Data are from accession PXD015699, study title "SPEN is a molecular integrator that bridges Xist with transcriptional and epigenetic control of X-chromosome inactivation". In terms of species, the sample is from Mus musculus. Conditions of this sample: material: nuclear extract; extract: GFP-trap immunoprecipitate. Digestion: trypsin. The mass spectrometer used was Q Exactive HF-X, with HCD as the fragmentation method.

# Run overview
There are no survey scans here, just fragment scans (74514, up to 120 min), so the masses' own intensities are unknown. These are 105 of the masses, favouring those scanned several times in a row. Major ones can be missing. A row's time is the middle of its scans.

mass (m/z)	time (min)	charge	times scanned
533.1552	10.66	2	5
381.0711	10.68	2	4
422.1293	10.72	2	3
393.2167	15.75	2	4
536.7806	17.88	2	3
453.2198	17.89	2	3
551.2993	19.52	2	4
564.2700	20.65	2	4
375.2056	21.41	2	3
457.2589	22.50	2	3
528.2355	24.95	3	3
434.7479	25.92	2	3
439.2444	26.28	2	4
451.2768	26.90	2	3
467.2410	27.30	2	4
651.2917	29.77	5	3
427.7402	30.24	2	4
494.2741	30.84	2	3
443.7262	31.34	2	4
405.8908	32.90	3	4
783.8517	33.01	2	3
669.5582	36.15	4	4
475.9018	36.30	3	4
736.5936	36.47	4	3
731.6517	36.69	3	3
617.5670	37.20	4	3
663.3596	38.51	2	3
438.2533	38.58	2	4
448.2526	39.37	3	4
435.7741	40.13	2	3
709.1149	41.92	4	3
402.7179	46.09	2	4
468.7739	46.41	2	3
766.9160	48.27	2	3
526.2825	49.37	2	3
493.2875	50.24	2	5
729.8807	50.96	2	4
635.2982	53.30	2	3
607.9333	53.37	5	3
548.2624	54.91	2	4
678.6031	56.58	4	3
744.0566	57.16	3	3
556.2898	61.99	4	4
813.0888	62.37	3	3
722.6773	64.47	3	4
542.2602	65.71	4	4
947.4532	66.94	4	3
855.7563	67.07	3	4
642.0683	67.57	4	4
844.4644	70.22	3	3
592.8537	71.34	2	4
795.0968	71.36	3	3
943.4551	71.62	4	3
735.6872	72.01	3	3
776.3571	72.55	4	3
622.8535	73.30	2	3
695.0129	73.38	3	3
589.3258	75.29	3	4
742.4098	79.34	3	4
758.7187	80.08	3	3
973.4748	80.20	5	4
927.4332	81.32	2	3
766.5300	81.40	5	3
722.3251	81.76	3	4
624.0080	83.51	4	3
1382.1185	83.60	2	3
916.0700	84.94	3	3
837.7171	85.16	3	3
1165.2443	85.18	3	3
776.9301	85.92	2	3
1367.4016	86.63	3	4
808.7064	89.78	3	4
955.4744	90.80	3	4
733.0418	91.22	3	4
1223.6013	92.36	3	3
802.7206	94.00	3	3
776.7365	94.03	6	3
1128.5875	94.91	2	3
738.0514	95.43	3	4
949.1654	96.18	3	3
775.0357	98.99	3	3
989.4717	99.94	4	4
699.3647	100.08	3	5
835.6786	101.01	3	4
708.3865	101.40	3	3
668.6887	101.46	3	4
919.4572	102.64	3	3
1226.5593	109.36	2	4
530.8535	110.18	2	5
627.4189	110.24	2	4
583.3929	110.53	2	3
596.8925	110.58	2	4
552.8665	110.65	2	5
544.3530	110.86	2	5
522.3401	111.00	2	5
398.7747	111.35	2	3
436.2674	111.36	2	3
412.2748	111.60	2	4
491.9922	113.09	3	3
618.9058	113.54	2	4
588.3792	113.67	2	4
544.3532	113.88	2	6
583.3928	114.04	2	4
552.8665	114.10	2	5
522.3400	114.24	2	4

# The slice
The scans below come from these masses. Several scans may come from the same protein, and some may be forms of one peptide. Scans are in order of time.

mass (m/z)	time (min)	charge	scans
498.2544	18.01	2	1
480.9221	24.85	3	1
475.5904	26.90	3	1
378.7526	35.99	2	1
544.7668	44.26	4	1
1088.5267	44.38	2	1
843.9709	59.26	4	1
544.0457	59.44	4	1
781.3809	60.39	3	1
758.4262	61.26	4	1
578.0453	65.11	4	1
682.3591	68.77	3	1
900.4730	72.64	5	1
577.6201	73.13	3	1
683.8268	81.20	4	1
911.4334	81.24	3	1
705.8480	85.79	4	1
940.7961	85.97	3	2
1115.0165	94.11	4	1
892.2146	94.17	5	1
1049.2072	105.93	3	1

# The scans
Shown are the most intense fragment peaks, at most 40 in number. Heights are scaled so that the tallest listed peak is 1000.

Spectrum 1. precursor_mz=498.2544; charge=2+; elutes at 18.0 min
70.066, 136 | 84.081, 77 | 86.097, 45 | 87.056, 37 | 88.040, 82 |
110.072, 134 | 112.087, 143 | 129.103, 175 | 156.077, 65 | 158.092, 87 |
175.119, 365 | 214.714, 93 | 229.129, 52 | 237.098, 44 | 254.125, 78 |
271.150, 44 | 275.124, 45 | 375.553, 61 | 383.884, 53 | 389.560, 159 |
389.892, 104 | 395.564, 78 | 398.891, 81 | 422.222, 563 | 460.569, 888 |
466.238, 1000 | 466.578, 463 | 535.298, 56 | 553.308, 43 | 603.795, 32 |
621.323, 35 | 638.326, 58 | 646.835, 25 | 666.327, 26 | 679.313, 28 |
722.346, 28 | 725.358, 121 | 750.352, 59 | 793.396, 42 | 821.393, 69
Candidate peptides:
1) NRSFSSAAR	secure, 99%
Protein: Nuclear pore complex protein Nup155 (Nup155, Q99P88)
Marked peaks:
y(1)	175.119
y(6)	638.326
y(7)	725.358
b(2)	271.150
b(6)	679.313
b(7)	750.352
b(8)	821.393
y(1)-NH3	158.092
y(2)-NH3	229.129
b(2)-NH3	254.125
a(1)	87.056
a(8)	793.396
immonium R-NH3	112.087

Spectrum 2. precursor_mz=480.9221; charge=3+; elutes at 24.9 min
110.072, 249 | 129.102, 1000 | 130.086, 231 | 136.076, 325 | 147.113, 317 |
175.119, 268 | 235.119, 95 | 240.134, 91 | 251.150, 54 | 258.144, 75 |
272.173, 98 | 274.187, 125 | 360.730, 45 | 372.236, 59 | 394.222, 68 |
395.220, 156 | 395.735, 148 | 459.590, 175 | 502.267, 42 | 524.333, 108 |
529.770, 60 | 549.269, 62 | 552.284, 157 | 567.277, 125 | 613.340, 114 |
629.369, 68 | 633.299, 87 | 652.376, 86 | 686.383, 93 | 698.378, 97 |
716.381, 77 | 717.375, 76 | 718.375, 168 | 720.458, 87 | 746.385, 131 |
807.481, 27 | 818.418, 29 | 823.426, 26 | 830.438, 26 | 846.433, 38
Candidate peptides:
1) M[Oxidation]LRESLKEYQK	secure, 99%
Protein: Nuclear pore complex protein Nup155 (Nup155, Q99P88)
Marked peaks:
y(1)	147.113
y(4)	567.277
b(5)	633.299
b(6)	746.385
b(8) 2+	502.267
y(1)-H2O	129.102
y(1)-NH3	130.086
y(2)-NH3	258.144
y(4)-H2O	549.269
precursor-CH4SO 3+	459.590
immonium Y	136.076

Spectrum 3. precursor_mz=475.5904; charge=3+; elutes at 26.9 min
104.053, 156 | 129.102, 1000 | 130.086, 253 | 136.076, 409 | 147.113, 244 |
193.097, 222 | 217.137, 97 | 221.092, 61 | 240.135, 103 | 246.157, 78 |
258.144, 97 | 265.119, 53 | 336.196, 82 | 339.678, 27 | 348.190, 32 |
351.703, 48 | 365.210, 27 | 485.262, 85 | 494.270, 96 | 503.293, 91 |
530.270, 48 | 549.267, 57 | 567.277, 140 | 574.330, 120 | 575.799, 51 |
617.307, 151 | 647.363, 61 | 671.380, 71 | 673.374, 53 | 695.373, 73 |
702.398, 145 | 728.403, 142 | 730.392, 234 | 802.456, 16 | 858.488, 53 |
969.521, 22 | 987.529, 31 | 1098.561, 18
Against scan 2, this peptide measures about 16.00 Da lighter. Shared peaks include scan 2's y(1) and y(4). Shifted by that mass, divided by the ion's charge: that scan's b(5) to 617.307, b(6) to 730.392, b(8) 2+ to 494.270.
Candidate peptides:
1) MLRESLKEYQK	secure, 99%
Protein: Nuclear pore complex protein Nup155 (Nup155, Q99P88)
Marked peaks:
y(1)	147.113
y(4)	567.277
y(5)	695.373
y(5) 2+	348.190
y(10) 2+	647.363
b(5)	617.307
b(6)	730.392
b(7)	858.488
b(8)	987.529
b(8) 2+	494.270
b(9) 2+	575.799
y(1)-H2O	129.102
y(1)-NH3	130.086
y(2)-NH3	258.144
y(4)-H2O	549.267
y(5)-NH3 2+	339.678
b(8)-H2O	969.521
b(8)-H2O 2+	485.262
a(2)	217.137
a(6)	702.398
immonium M	104.053
immonium Y	136.076

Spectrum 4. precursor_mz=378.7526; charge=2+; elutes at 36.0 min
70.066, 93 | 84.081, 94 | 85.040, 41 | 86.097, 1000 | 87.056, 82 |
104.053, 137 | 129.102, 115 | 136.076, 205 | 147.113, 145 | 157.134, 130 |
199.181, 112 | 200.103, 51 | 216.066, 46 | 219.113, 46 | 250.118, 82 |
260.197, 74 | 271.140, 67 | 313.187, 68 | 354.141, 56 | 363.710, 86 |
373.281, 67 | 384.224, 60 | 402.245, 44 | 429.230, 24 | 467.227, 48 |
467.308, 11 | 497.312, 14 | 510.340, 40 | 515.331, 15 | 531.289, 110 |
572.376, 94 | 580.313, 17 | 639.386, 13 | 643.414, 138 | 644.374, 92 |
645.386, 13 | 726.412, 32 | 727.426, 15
Candidate peptides:
1) IAAQLLK	probable, 95%
Protein: Leucine-rich repeat and calponin homology domain-containing protein 2 (Lrch2, Q3UMG5)
Marked peaks:
y(1)	147.113
y(2)	260.197
y(3)	373.281
y(5)	572.376
y(6)	643.414
b(4)	384.224
b(5)	497.312
y(1)-H2O	129.102
a(2)	157.134
internal-AQ	200.103
internal-AAQ	271.140
internal-AQL	313.187
immonium K-NH3	84.081
immonium L/I	86.097

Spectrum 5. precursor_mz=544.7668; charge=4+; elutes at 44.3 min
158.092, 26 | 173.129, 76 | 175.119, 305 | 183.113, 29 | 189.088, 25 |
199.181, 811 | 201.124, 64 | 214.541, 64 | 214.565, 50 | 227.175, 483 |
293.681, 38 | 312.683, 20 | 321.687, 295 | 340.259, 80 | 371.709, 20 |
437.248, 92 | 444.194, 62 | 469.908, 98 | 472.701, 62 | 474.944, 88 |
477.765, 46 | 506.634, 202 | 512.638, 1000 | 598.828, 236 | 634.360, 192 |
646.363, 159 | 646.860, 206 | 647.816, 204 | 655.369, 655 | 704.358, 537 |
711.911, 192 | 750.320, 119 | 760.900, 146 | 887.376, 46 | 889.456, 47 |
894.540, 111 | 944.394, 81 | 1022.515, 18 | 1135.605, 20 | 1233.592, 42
Candidate peptides:
1) SEKGVIQVYDLGHDGQGMSR	probable, 90%
Protein: Nuclear pore complex protein Nup155 (Nup155, Q99P88)
Marked peaks:
y(1)	175.119
y(7)	750.320
y(8)	887.376
y(8) 2+	444.194
y(9)	944.394
y(9) 2+	472.701
b(7) 2+	371.709
y(1)-NH3	158.092
a(2)	189.088

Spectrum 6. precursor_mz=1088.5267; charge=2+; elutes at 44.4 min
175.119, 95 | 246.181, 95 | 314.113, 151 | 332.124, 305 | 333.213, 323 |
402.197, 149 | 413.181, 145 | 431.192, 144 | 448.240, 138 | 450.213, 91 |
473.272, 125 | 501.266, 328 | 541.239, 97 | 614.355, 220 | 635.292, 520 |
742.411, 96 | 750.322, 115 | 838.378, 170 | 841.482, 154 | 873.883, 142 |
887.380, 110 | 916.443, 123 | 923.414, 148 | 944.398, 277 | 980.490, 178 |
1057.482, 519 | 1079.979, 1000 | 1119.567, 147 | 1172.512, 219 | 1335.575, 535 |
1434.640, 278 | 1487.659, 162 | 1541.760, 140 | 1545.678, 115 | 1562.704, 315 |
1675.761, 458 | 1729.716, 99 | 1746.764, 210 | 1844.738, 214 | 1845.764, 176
Same neutral mass as scan 5, in a different charge state and at about the same time. The peaks in common include that scan's y(1), y(7), y(8) and y(9).
Candidate peptides:
1) SEKGVIQVYDLGHDGQGMSR	secure, 99%
Protein: Nuclear pore complex protein Nup155 (Nup155, Q99P88)
Marked peaks:
y(1)	175.119
y(4)	450.213
y(6)	635.292
y(7)	750.322
y(8)	887.380
y(9)	944.398
y(10)	1057.482
y(11)	1172.512
y(12)	1335.575
y(13)	1434.640
y(14)	1562.704
y(17) 2+	916.443
y(18) 2+	980.490
b(4)	402.197
b(5)	501.266
b(6)	614.355
b(7)	742.411
b(8)	841.482
b(10)	1119.567
b(14)	1541.760
y(14)-NH3	1545.678
a(5)	473.272

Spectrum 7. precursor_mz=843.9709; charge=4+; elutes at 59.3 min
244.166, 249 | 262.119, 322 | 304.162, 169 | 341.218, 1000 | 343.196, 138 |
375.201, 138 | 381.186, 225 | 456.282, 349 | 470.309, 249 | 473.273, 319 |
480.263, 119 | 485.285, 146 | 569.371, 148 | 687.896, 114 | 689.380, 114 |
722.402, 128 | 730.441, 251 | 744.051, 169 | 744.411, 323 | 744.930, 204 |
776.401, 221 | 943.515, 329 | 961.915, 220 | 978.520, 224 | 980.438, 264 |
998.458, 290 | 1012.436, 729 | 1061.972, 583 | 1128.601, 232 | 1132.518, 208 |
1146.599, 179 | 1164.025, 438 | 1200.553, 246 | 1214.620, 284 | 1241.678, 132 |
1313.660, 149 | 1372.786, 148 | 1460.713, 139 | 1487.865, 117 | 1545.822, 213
Candidate peptides:
1) VDKIITPLNKDHIPITDSPVVVQQHMLPPK	probable, 90%
Protein: Nuclear pore complex protein Nup155 (Nup155, Q99P88)
Marked peaks:
y(2)	244.166
y(3)	341.218
y(6)	722.402
y(8)	978.520
y(12)	1372.786
y(17) 2+	943.515
b(3)	343.196
b(4)	456.282
b(5)	569.371
b(12) 2+	687.896
b(13)	1487.865
internal-KDH	381.186

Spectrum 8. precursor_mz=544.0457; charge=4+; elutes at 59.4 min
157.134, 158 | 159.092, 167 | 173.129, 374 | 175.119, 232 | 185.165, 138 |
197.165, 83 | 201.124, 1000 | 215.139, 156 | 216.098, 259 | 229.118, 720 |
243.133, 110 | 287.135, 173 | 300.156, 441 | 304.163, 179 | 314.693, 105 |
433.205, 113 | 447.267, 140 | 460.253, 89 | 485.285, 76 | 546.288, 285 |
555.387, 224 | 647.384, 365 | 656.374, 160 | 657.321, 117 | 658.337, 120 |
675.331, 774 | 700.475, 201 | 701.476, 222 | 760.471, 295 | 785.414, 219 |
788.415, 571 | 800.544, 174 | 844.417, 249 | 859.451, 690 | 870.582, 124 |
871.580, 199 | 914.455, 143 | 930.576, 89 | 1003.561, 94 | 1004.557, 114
Candidate peptides:
1) SLDRALEEAGNSGILSLSGRK	probable, 90%
Protein: Leucine-rich repeat and calponin homology domain-containing protein 2 (Lrch2, Q3UMG5)
Marked peaks:
y(4)	447.267
y(6)	647.384
y(7)	760.471
y(9)	930.576
b(2)	201.124
b(6)	656.374
b(7)	785.414
b(8)	914.455
a(2)	173.129

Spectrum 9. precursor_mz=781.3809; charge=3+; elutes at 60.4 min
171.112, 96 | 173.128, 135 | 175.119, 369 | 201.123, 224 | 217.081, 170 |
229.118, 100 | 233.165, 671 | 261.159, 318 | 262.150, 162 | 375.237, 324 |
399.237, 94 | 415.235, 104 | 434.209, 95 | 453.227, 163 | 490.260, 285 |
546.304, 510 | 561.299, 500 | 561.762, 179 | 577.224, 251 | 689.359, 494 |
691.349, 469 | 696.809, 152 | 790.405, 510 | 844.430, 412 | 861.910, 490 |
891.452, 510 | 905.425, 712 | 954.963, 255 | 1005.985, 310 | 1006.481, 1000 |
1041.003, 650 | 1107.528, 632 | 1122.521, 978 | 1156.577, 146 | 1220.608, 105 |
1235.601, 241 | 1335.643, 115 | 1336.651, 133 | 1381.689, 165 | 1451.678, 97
Candidate peptides:
1) LREFPGSGYDLTDTTQADLSR	secure, 99%
Protein: Leucine-rich repeat and calponin homology domain-containing protein 2 (Lrch2, Q3UMG5)
Marked peaks:
y(1)	175.119
y(2)	262.150
y(3)	375.237
y(4)	490.260
y(5)	561.299
y(6)	689.359
y(7)	790.405
y(8)	891.452
y(9)	1006.481
y(10)	1107.528
y(11)	1220.608
y(12)	1335.643
b(3)	399.237
b(4)	546.304
b(8)	844.430
b(10)	1122.521
b(10) 2+	561.762
b(11)	1235.601
b(12)	1336.651
b(13)	1451.678
b(19) 2+	1041.003
internal-LS-CO	173.128
internal-LS	201.123
internal-TD	217.081
internal-DL	229.118
internal-PGSGYD	577.224

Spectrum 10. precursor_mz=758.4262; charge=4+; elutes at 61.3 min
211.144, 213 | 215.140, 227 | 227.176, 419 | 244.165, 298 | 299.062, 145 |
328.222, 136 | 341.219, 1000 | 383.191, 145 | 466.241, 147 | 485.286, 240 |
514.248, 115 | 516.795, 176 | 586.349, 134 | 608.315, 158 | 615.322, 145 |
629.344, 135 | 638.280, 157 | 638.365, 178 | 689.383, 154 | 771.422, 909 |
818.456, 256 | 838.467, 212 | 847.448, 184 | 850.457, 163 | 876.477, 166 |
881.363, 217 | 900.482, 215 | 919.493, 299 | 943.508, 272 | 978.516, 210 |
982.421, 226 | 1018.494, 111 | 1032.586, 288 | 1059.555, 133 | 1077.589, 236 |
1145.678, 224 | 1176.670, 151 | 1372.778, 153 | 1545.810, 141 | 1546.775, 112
Compared with scan 7, this peptide measures about 342.18 Da lighter. The peaks in common include that scan's y(2), y(3), y(8), y(12) and y(17) 2+. Shifted by that mass, divided by the ion's charge: scan 7's b(12) 2+ to 516.795 (b(9) 2+ here), b(13) to 1145.678 (b(10) here).
Candidate peptides:
1) IITPLNKDHIPITDSPVVVQQHMLPPK	probable, 90%
Protein: Nuclear pore complex protein Nup155 (Nup155, Q99P88)
Marked peaks:
y(2)	244.165
y(3)	341.219
y(7)	850.457
y(8)	978.516
y(9)	1077.589
y(10)	1176.670
y(11) 2+	638.365
y(12)	1372.778
y(17) 2+	943.508
y(17) 3+	629.344
b(2)	227.176
b(3)	328.222
b(9)	1032.586
b(9) 2+	516.795
b(10)	1145.678
b(17)-NH3 2+	919.493
internal-PL	211.144
internal-IT	215.140
internal-PITDS	514.248

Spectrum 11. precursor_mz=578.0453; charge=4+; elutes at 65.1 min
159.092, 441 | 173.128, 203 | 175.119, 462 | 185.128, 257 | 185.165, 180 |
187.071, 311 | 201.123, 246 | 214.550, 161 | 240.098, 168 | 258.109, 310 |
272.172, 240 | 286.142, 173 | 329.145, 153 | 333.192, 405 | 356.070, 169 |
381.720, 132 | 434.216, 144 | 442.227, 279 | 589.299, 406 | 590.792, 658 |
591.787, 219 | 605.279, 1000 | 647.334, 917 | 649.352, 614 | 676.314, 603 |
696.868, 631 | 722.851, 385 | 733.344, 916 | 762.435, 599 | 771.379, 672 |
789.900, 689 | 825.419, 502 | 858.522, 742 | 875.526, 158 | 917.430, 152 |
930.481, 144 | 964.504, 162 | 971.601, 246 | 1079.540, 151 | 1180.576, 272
Candidate peptides:
1) LAEQFAAGEVLTDMSRKEWK	secure, 99%
Protein: Serine/threonine-protein kinase VRK1 (Vrk1, Q80X41)
Marked peaks:
y(2)	333.192
y(7)	964.504
y(9)	1180.576
y(9) 2+	590.792
y(10) 2+	647.334
y(11) 2+	696.868
y(13) 2+	789.900
y(14) 2+	825.419
b(2)	185.128
b(4)	442.227
b(5)	589.299
b(9)	917.430
internal-GE	187.071
internal-EQ-H2O	240.098
internal-EQ	258.109
internal-GEV	286.142
internal-AEQ	329.145
immonium W	159.092
Probably mixed in: LRYGLLAAILGDKTTK (3+, m/z 578.35): y(6) 649.352, y(7) 762.435, b(8) 858.522, b(9) 971.601

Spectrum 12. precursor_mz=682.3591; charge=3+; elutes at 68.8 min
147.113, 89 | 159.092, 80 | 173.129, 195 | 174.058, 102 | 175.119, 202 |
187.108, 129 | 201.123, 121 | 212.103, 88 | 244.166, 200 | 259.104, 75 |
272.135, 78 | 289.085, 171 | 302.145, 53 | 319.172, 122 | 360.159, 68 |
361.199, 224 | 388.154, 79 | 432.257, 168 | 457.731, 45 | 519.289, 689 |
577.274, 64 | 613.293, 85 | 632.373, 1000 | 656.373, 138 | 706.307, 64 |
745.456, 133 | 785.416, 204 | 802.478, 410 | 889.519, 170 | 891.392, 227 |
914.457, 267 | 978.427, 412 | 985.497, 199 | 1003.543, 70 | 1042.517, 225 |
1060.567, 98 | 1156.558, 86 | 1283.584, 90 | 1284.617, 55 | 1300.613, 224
Relative to scan 8, the neutral mass is about 128.10 Da lighter. Recurring here: that scan's b(2), b(6), b(7) and b(8). Moved by the same mass: that scan's y(4) to 319.172 (y(3) here), y(6) to 519.289 (y(5) here), y(7) to 632.373 (y(6) here), y(9) to 802.478 (y(8) here).
Candidate peptides:
1) SLDRALEEAGNSGILSLSGR	secure, 99%
Protein: Leucine-rich repeat and calponin homology domain-containing protein 2 (Lrch2, Q3UMG5)
Marked peaks:
y(1)	175.119
y(3)	319.172
y(4)	432.257
y(5)	519.289
y(6)	632.373
y(7)	745.456
y(8)	802.478
y(9)	889.519
y(11)	1060.567
b(2)	201.123
b(6)	656.373
b(7)	785.416
b(8)	914.457
b(8) 2+	457.731
b(9)	985.497
b(10)	1042.517
b(11)	1156.558
b(13)	1300.613
y(3)-NH3	302.145
b(12)-H2O 2+	613.293
b(13)-NH3	1283.584
a(2)	173.129
internal-GNS	259.104
internal-DR	272.135

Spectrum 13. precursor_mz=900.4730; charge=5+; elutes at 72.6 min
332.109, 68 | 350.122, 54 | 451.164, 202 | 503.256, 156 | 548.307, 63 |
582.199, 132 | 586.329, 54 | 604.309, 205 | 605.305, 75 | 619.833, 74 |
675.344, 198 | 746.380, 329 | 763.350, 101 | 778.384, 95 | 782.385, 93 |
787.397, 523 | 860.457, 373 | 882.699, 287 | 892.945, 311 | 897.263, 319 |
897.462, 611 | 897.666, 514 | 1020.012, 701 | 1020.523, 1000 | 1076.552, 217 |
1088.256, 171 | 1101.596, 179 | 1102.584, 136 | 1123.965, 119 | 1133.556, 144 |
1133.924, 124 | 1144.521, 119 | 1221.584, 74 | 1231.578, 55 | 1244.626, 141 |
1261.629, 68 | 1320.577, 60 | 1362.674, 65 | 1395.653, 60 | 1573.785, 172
Candidate peptides:
1) MSMAEVASHGKPLLSAEREQLRLELQQLNHQISQQTQLR	uncertain, 60%
Protein: Roquin-1 (Rc3h1, Q4VGL6), if the peptide is right
Marked peaks:
y(7)	860.457
y(9)	1101.596
y(10) 2+	619.833
y(28) 3+	1123.965
b(3)	350.122
b(21) 2+	1133.556
b(3)-H2O	332.109

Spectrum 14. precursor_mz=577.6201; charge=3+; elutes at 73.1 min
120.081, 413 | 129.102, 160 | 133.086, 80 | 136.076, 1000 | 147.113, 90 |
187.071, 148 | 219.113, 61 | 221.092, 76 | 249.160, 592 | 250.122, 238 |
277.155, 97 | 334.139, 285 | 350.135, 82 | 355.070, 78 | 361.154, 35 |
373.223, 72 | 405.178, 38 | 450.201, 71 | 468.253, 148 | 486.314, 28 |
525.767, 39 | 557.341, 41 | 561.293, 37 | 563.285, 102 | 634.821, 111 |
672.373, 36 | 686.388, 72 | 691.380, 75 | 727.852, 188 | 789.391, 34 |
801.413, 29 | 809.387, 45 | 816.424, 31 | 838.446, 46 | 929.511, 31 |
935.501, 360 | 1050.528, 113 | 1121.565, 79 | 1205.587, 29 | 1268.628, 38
Candidate peptides:
1) LYGEFADPFKLAECK	secure, 99%
Protein: Nuclear pore complex protein Nup155 (Nup155, Q99P88)
Marked peaks:
y(1)	147.113
y(2)	250.122
y(4)	450.201
y(5)	563.285
y(6)	691.380
y(7)	838.446
y(8)	935.501
y(8) 2+	468.253
y(9)	1050.528
y(9) 2+	525.767
y(10)	1121.565
y(11)	1268.628
y(11) 2+	634.821
y(13) 2+	727.852
y(14) 2+	809.387
b(2)	277.155
y(1)-H2O	129.102
y(3)-H2O	361.154
a(2)	249.160
internal-GE	187.071
internal-FA	219.113
internal-YG	221.092
internal-GEF	334.139
internal-YGE	350.135
internal-PFK	373.223
internal-GEFA	405.178
internal-PFKLA	557.341
internal-PFKLAE	686.388
immonium F	120.081
immonium Y	136.076

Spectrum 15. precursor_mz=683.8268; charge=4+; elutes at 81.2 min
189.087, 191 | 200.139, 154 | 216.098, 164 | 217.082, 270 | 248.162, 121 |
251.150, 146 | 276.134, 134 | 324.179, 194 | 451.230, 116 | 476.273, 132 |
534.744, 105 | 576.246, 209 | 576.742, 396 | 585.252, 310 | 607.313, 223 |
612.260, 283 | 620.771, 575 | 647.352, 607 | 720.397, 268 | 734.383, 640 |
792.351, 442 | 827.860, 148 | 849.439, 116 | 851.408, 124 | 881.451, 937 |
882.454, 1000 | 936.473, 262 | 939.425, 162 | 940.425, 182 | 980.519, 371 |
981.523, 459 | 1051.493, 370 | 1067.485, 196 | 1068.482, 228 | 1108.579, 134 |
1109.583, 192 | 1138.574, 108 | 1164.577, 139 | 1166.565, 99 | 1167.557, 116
Candidate peptides:
1) QYSHHSSVQDAISQLDSELMDITK	probable, 90%
Protein: Nuclear pore complex protein Nup155 (Nup155, Q99P88)
Marked peaks:
y(2)	248.162
y(4)	476.273
y(5)	607.313
y(6)	720.397
y(7)	849.439
y(8)	936.473
y(9)	1051.493
y(10)	1164.577
b(10) 2+	585.252
b(11) 2+	620.771
b(10)-H2O 2+	576.246
b(10)-NH3 2+	576.742
b(11)-NH3 2+	612.260

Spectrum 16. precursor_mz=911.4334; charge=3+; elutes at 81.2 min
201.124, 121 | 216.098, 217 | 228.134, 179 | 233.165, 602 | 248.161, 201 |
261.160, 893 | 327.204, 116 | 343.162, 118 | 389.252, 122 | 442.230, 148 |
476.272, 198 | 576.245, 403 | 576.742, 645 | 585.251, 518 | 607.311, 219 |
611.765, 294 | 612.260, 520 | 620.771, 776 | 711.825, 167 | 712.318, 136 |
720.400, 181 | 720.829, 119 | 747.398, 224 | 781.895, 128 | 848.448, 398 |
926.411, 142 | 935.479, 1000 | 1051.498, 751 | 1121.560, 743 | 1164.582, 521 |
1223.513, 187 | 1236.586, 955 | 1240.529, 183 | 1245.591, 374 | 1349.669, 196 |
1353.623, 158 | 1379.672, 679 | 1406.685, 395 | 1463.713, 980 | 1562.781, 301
Same neutral mass as scan 15, in a different charge state and at about the same time. The peaks in common include that scan's b(10) 2+, b(11) 2+, y(2), y(4), y(5), y(6), y(9) and y(10).
Candidate peptides:
1) QYSHHSSVQDAISQLDSELMDITK	probable, 90%
Protein: Nuclear pore complex protein Nup155 (Nup155, Q99P88)
Marked peaks:
y(2)	248.161
y(4)	476.272
y(5)	607.311
y(6)	720.400
y(9)	1051.498
y(10)	1164.582
y(12)	1379.672
b(8)	926.411
b(10) 2+	585.251
b(11)	1240.529
b(11) 2+	620.771
b(12)	1353.623
b(13) 2+	720.829
b(10)-H2O 2+	576.245
b(10)-NH3 2+	576.742
b(11)-NH3	1223.513
b(11)-H2O 2+	611.765
b(11)-NH3 2+	612.260
b(13)-H2O 2+	711.825
b(13)-NH3 2+	712.318
internal-IS	201.124
internal-SQ	216.098
internal-VQ	228.134
internal-VQD	343.162
Probably mixed in: LFVGGLDWSTTQETLR (2+, m/z 911.97): b(2) 261.160, y(3) 389.252, y(6) 747.398, y(7) 848.448, y(8) 935.479, y(9) 1121.560, y(10) 1236.586, y(11) 1349.669, y(12) 1406.685, y(13) 1463.713, y(14) 1562.781

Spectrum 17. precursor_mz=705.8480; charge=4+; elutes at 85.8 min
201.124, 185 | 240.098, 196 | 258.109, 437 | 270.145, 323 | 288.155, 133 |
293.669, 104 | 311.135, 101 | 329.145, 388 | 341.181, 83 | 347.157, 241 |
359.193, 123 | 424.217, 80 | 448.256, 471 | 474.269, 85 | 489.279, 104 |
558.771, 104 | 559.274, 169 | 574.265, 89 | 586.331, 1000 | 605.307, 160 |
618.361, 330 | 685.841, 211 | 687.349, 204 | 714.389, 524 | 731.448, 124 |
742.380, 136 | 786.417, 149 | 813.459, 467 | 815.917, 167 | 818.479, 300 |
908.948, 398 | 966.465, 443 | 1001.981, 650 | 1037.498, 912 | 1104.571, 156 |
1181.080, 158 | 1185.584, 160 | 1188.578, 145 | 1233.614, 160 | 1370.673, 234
Candidate peptides:
1) SSTAISSIAADGEFLHELEEKMEVAR	secure, 99%
Protein: Nuclear pore complex protein Nup155 (Nup155, Q99P88)
Marked peaks:
y(4)	474.269
y(5)	605.307
y(7) 3+	288.155
y(9)	1104.571
y(10)	1233.614
y(11)	1370.673
y(11) 2+	685.841
y(12) 2+	742.380
y(13) 2+	815.917
y(15) 2+	908.948
y(16) 2+	966.465
y(17) 2+	1001.981
y(18) 2+	1037.498
y(21) 2+	1181.080
b(4)	347.157
b(3)-H2O	258.109
b(4)-H2O	329.145
internal-IS	201.124
internal-AISS	359.193

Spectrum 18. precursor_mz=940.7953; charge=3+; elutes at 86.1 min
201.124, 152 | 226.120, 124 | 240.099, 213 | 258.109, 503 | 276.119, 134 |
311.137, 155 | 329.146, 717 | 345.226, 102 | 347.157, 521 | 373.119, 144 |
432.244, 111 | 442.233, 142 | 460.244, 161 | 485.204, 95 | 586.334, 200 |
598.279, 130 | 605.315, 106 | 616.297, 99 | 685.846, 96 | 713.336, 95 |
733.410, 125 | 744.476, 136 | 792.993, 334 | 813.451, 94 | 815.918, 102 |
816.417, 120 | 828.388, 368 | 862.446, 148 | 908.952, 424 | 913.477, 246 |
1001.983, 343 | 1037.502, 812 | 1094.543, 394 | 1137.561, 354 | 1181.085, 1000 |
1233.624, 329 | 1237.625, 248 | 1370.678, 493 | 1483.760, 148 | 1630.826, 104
Same neutral mass as scan 17, in a different charge state and at about the same time. Recurring here: that scan's y(10), y(11), y(11) 2+, y(13) 2+, y(15) 2+, y(17) 2+, y(18) 2+ and y(21) 2+.
Candidate peptides:
1) SSTAISSIAADGEFLHELEEKMEVAR	secure, 99%
Protein: Nuclear pore complex protein Nup155 (Nup155, Q99P88)
Marked peaks:
y(3)	345.226
y(5)	605.315
y(6)	733.410
y(7)	862.446
y(10)	1233.624
y(11)	1370.678
y(11) 2+	685.846
y(12)	1483.760
y(13)	1630.826
y(13) 2+	815.918
y(15) 2+	908.952
y(17) 2+	1001.983
y(18) 2+	1037.502
y(20) 2+	1137.561
y(21) 2+	1181.085
y(22) 2+	1237.625
b(3)	276.119
b(4)	347.157
b(5)	460.244
b(3)-H2O	258.109
b(4)-H2O	329.146
b(5)-H2O	442.233
b(7)-H2O	616.297
a(5)	432.244
internal-IS	201.124
y(13) 2+ isotope	816.417

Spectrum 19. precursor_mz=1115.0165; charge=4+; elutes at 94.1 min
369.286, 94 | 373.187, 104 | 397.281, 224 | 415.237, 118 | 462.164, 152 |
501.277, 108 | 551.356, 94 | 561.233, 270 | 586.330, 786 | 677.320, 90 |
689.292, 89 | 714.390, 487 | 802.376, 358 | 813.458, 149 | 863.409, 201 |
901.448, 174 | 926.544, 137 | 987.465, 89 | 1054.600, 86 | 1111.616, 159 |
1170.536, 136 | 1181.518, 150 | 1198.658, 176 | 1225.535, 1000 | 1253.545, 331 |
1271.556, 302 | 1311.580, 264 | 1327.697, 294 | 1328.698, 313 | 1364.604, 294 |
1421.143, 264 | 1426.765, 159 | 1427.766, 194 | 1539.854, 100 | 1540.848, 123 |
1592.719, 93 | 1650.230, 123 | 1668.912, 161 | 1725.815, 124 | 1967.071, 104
Candidate peptides:
1) GILLMTASENEDNDILWCVNHDTFPFQKPMMETQMTTR	uncertain, 60%
Protein: Nuclear pore complex protein Nup155 (Nup155, Q99P88), if the peptide is right
Marked peaks:
y(10)	1225.535
y(11) 2+	677.320
y(14)	1725.815
y(14) 2+	863.409
y(16) 2+	987.465
y(19) 2+	1170.536
y(21) 2+	1271.556
y(22) 2+	1364.604
y(23) 2+	1421.143
b(4)	397.281
a(4)	369.286
internal-PFQ	373.187

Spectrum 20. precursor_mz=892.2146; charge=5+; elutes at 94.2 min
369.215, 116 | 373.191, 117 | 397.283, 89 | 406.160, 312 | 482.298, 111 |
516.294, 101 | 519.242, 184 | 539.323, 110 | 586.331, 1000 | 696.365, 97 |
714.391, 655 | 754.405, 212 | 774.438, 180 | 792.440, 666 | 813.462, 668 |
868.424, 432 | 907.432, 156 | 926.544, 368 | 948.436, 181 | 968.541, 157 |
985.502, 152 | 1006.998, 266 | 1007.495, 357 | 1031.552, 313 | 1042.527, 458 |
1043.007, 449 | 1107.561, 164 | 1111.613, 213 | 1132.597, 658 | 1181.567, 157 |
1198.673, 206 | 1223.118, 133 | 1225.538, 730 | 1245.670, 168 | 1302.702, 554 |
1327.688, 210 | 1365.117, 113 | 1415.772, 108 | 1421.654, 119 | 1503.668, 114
Candidate peptides:
1) GILLMTASENEDNDILWCVNHDTFPFQKPMMETQMTTR	uncertain, 60%
Protein: Nuclear pore complex protein Nup155 (Nup155, Q99P88), if the peptide is right
Marked peaks:
y(10)	1225.538
b(4)	397.283
b(14)	1503.668

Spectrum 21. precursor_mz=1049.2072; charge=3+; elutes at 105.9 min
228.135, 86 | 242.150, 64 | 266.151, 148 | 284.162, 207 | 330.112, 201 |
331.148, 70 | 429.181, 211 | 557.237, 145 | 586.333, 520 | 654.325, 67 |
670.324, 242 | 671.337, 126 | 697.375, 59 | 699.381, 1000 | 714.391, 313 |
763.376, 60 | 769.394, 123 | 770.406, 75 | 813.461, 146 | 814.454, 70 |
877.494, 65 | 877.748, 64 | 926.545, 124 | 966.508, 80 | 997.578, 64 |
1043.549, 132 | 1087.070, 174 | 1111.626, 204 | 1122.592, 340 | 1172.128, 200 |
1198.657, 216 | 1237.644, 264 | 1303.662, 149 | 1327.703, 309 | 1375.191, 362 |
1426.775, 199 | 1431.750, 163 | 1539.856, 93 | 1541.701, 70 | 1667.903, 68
Candidate peptides:
1) PSVLGSMMVASTSAAASLQEALENAGRLIDR	uncertain, 60%
Protein: Nuclear pore complex protein Nup155 (Nup155, Q99P88), if the peptide is right
Marked peaks:
y(21) 2+	1087.070
y(22) 2+	1122.592
y(23) 2+	1172.128
y(24) 2+	1237.644
y(27) 2+	1375.191
y(28) 2+	1431.750
b(3)	284.162
y(15)-NH3	1667.903
b(3)-H2O	266.151
b(7)-H2O	654.325

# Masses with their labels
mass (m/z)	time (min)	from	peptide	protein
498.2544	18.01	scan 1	NRSFSSAAR	Nup155
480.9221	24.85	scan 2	M[Oxidation]LRESLKEYQK	Nup155
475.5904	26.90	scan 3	MLRESLKEYQK	Nup155
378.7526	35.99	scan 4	IAAQLLK	Lrch2
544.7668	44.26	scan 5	SEKGVIQVYDLGHDGQGMSR	Nup155
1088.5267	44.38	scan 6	SEKGVIQVYDLGHDGQGMSR	Nup155
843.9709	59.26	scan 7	VDKIITPLNKDHIPITDSPVVVQQHMLPPK	Nup155
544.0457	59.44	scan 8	SLDRALEEAGNSGILSLSGRK	Lrch2
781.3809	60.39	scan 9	LREFPGSGYDLTDTTQADLSR	Lrch2
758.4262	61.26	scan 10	IITPLNKDHIPITDSPVVVQQHMLPPK	Nup155
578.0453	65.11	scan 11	LAEQFAAGEVLTDMSRKEWK	Vrk1
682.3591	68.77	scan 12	SLDRALEEAGNSGILSLSGR	Lrch2
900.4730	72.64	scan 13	MSMAEVASHGKPLLSAEREQLRLELQQLNHQISQQTQLR (uncertain)	Rc3h1, if the peptide is right
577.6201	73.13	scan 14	LYGEFADPFKLAECK	Nup155
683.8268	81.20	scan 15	QYSHHSSVQDAISQLDSELMDITK	Nup155
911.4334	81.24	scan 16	QYSHHSSVQDAISQLDSELMDITK	Nup155
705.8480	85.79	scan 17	SSTAISSIAADGEFLHELEEKMEVAR	Nup155
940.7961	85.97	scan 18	SSTAISSIAADGEFLHELEEKMEVAR	Nup155
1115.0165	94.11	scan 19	GILLMTASENEDNDILWCVNHDTFPFQKPMMETQMTTR (uncertain)	Nup155, if the peptide is right
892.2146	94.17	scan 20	GILLMTASENEDNDILWCVNHDTFPFQKPMMETQMTTR (uncertain)	Nup155, if the peptide is right
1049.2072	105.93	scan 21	PSVLGSMMVASTSAAASLQEALENAGRLIDR (uncertain)	Nup155, if the peptide is right

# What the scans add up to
- Scans 1, 2, 3, 5, 6, 7, 10, 14, 15, 16, 17 and 18: 8 peptides of Nuclear pore complex protein Nup155 (Nup155, Q99P88). These scans cover residues 295-314, 469-498, 896-906, 1088-1096, 1127-1152 and 1164-1202 of its 1391 residues. Scans 19, 20 and 21 may belong here too.
- Scans 4, 8, 9 and 12: 4 peptides of Leucine-rich repeat and calponin homology domain-containing protein 2 (Lrch2, Q3UMG5). These scans cover residues 87-128 and 484-490 of its 773 residues.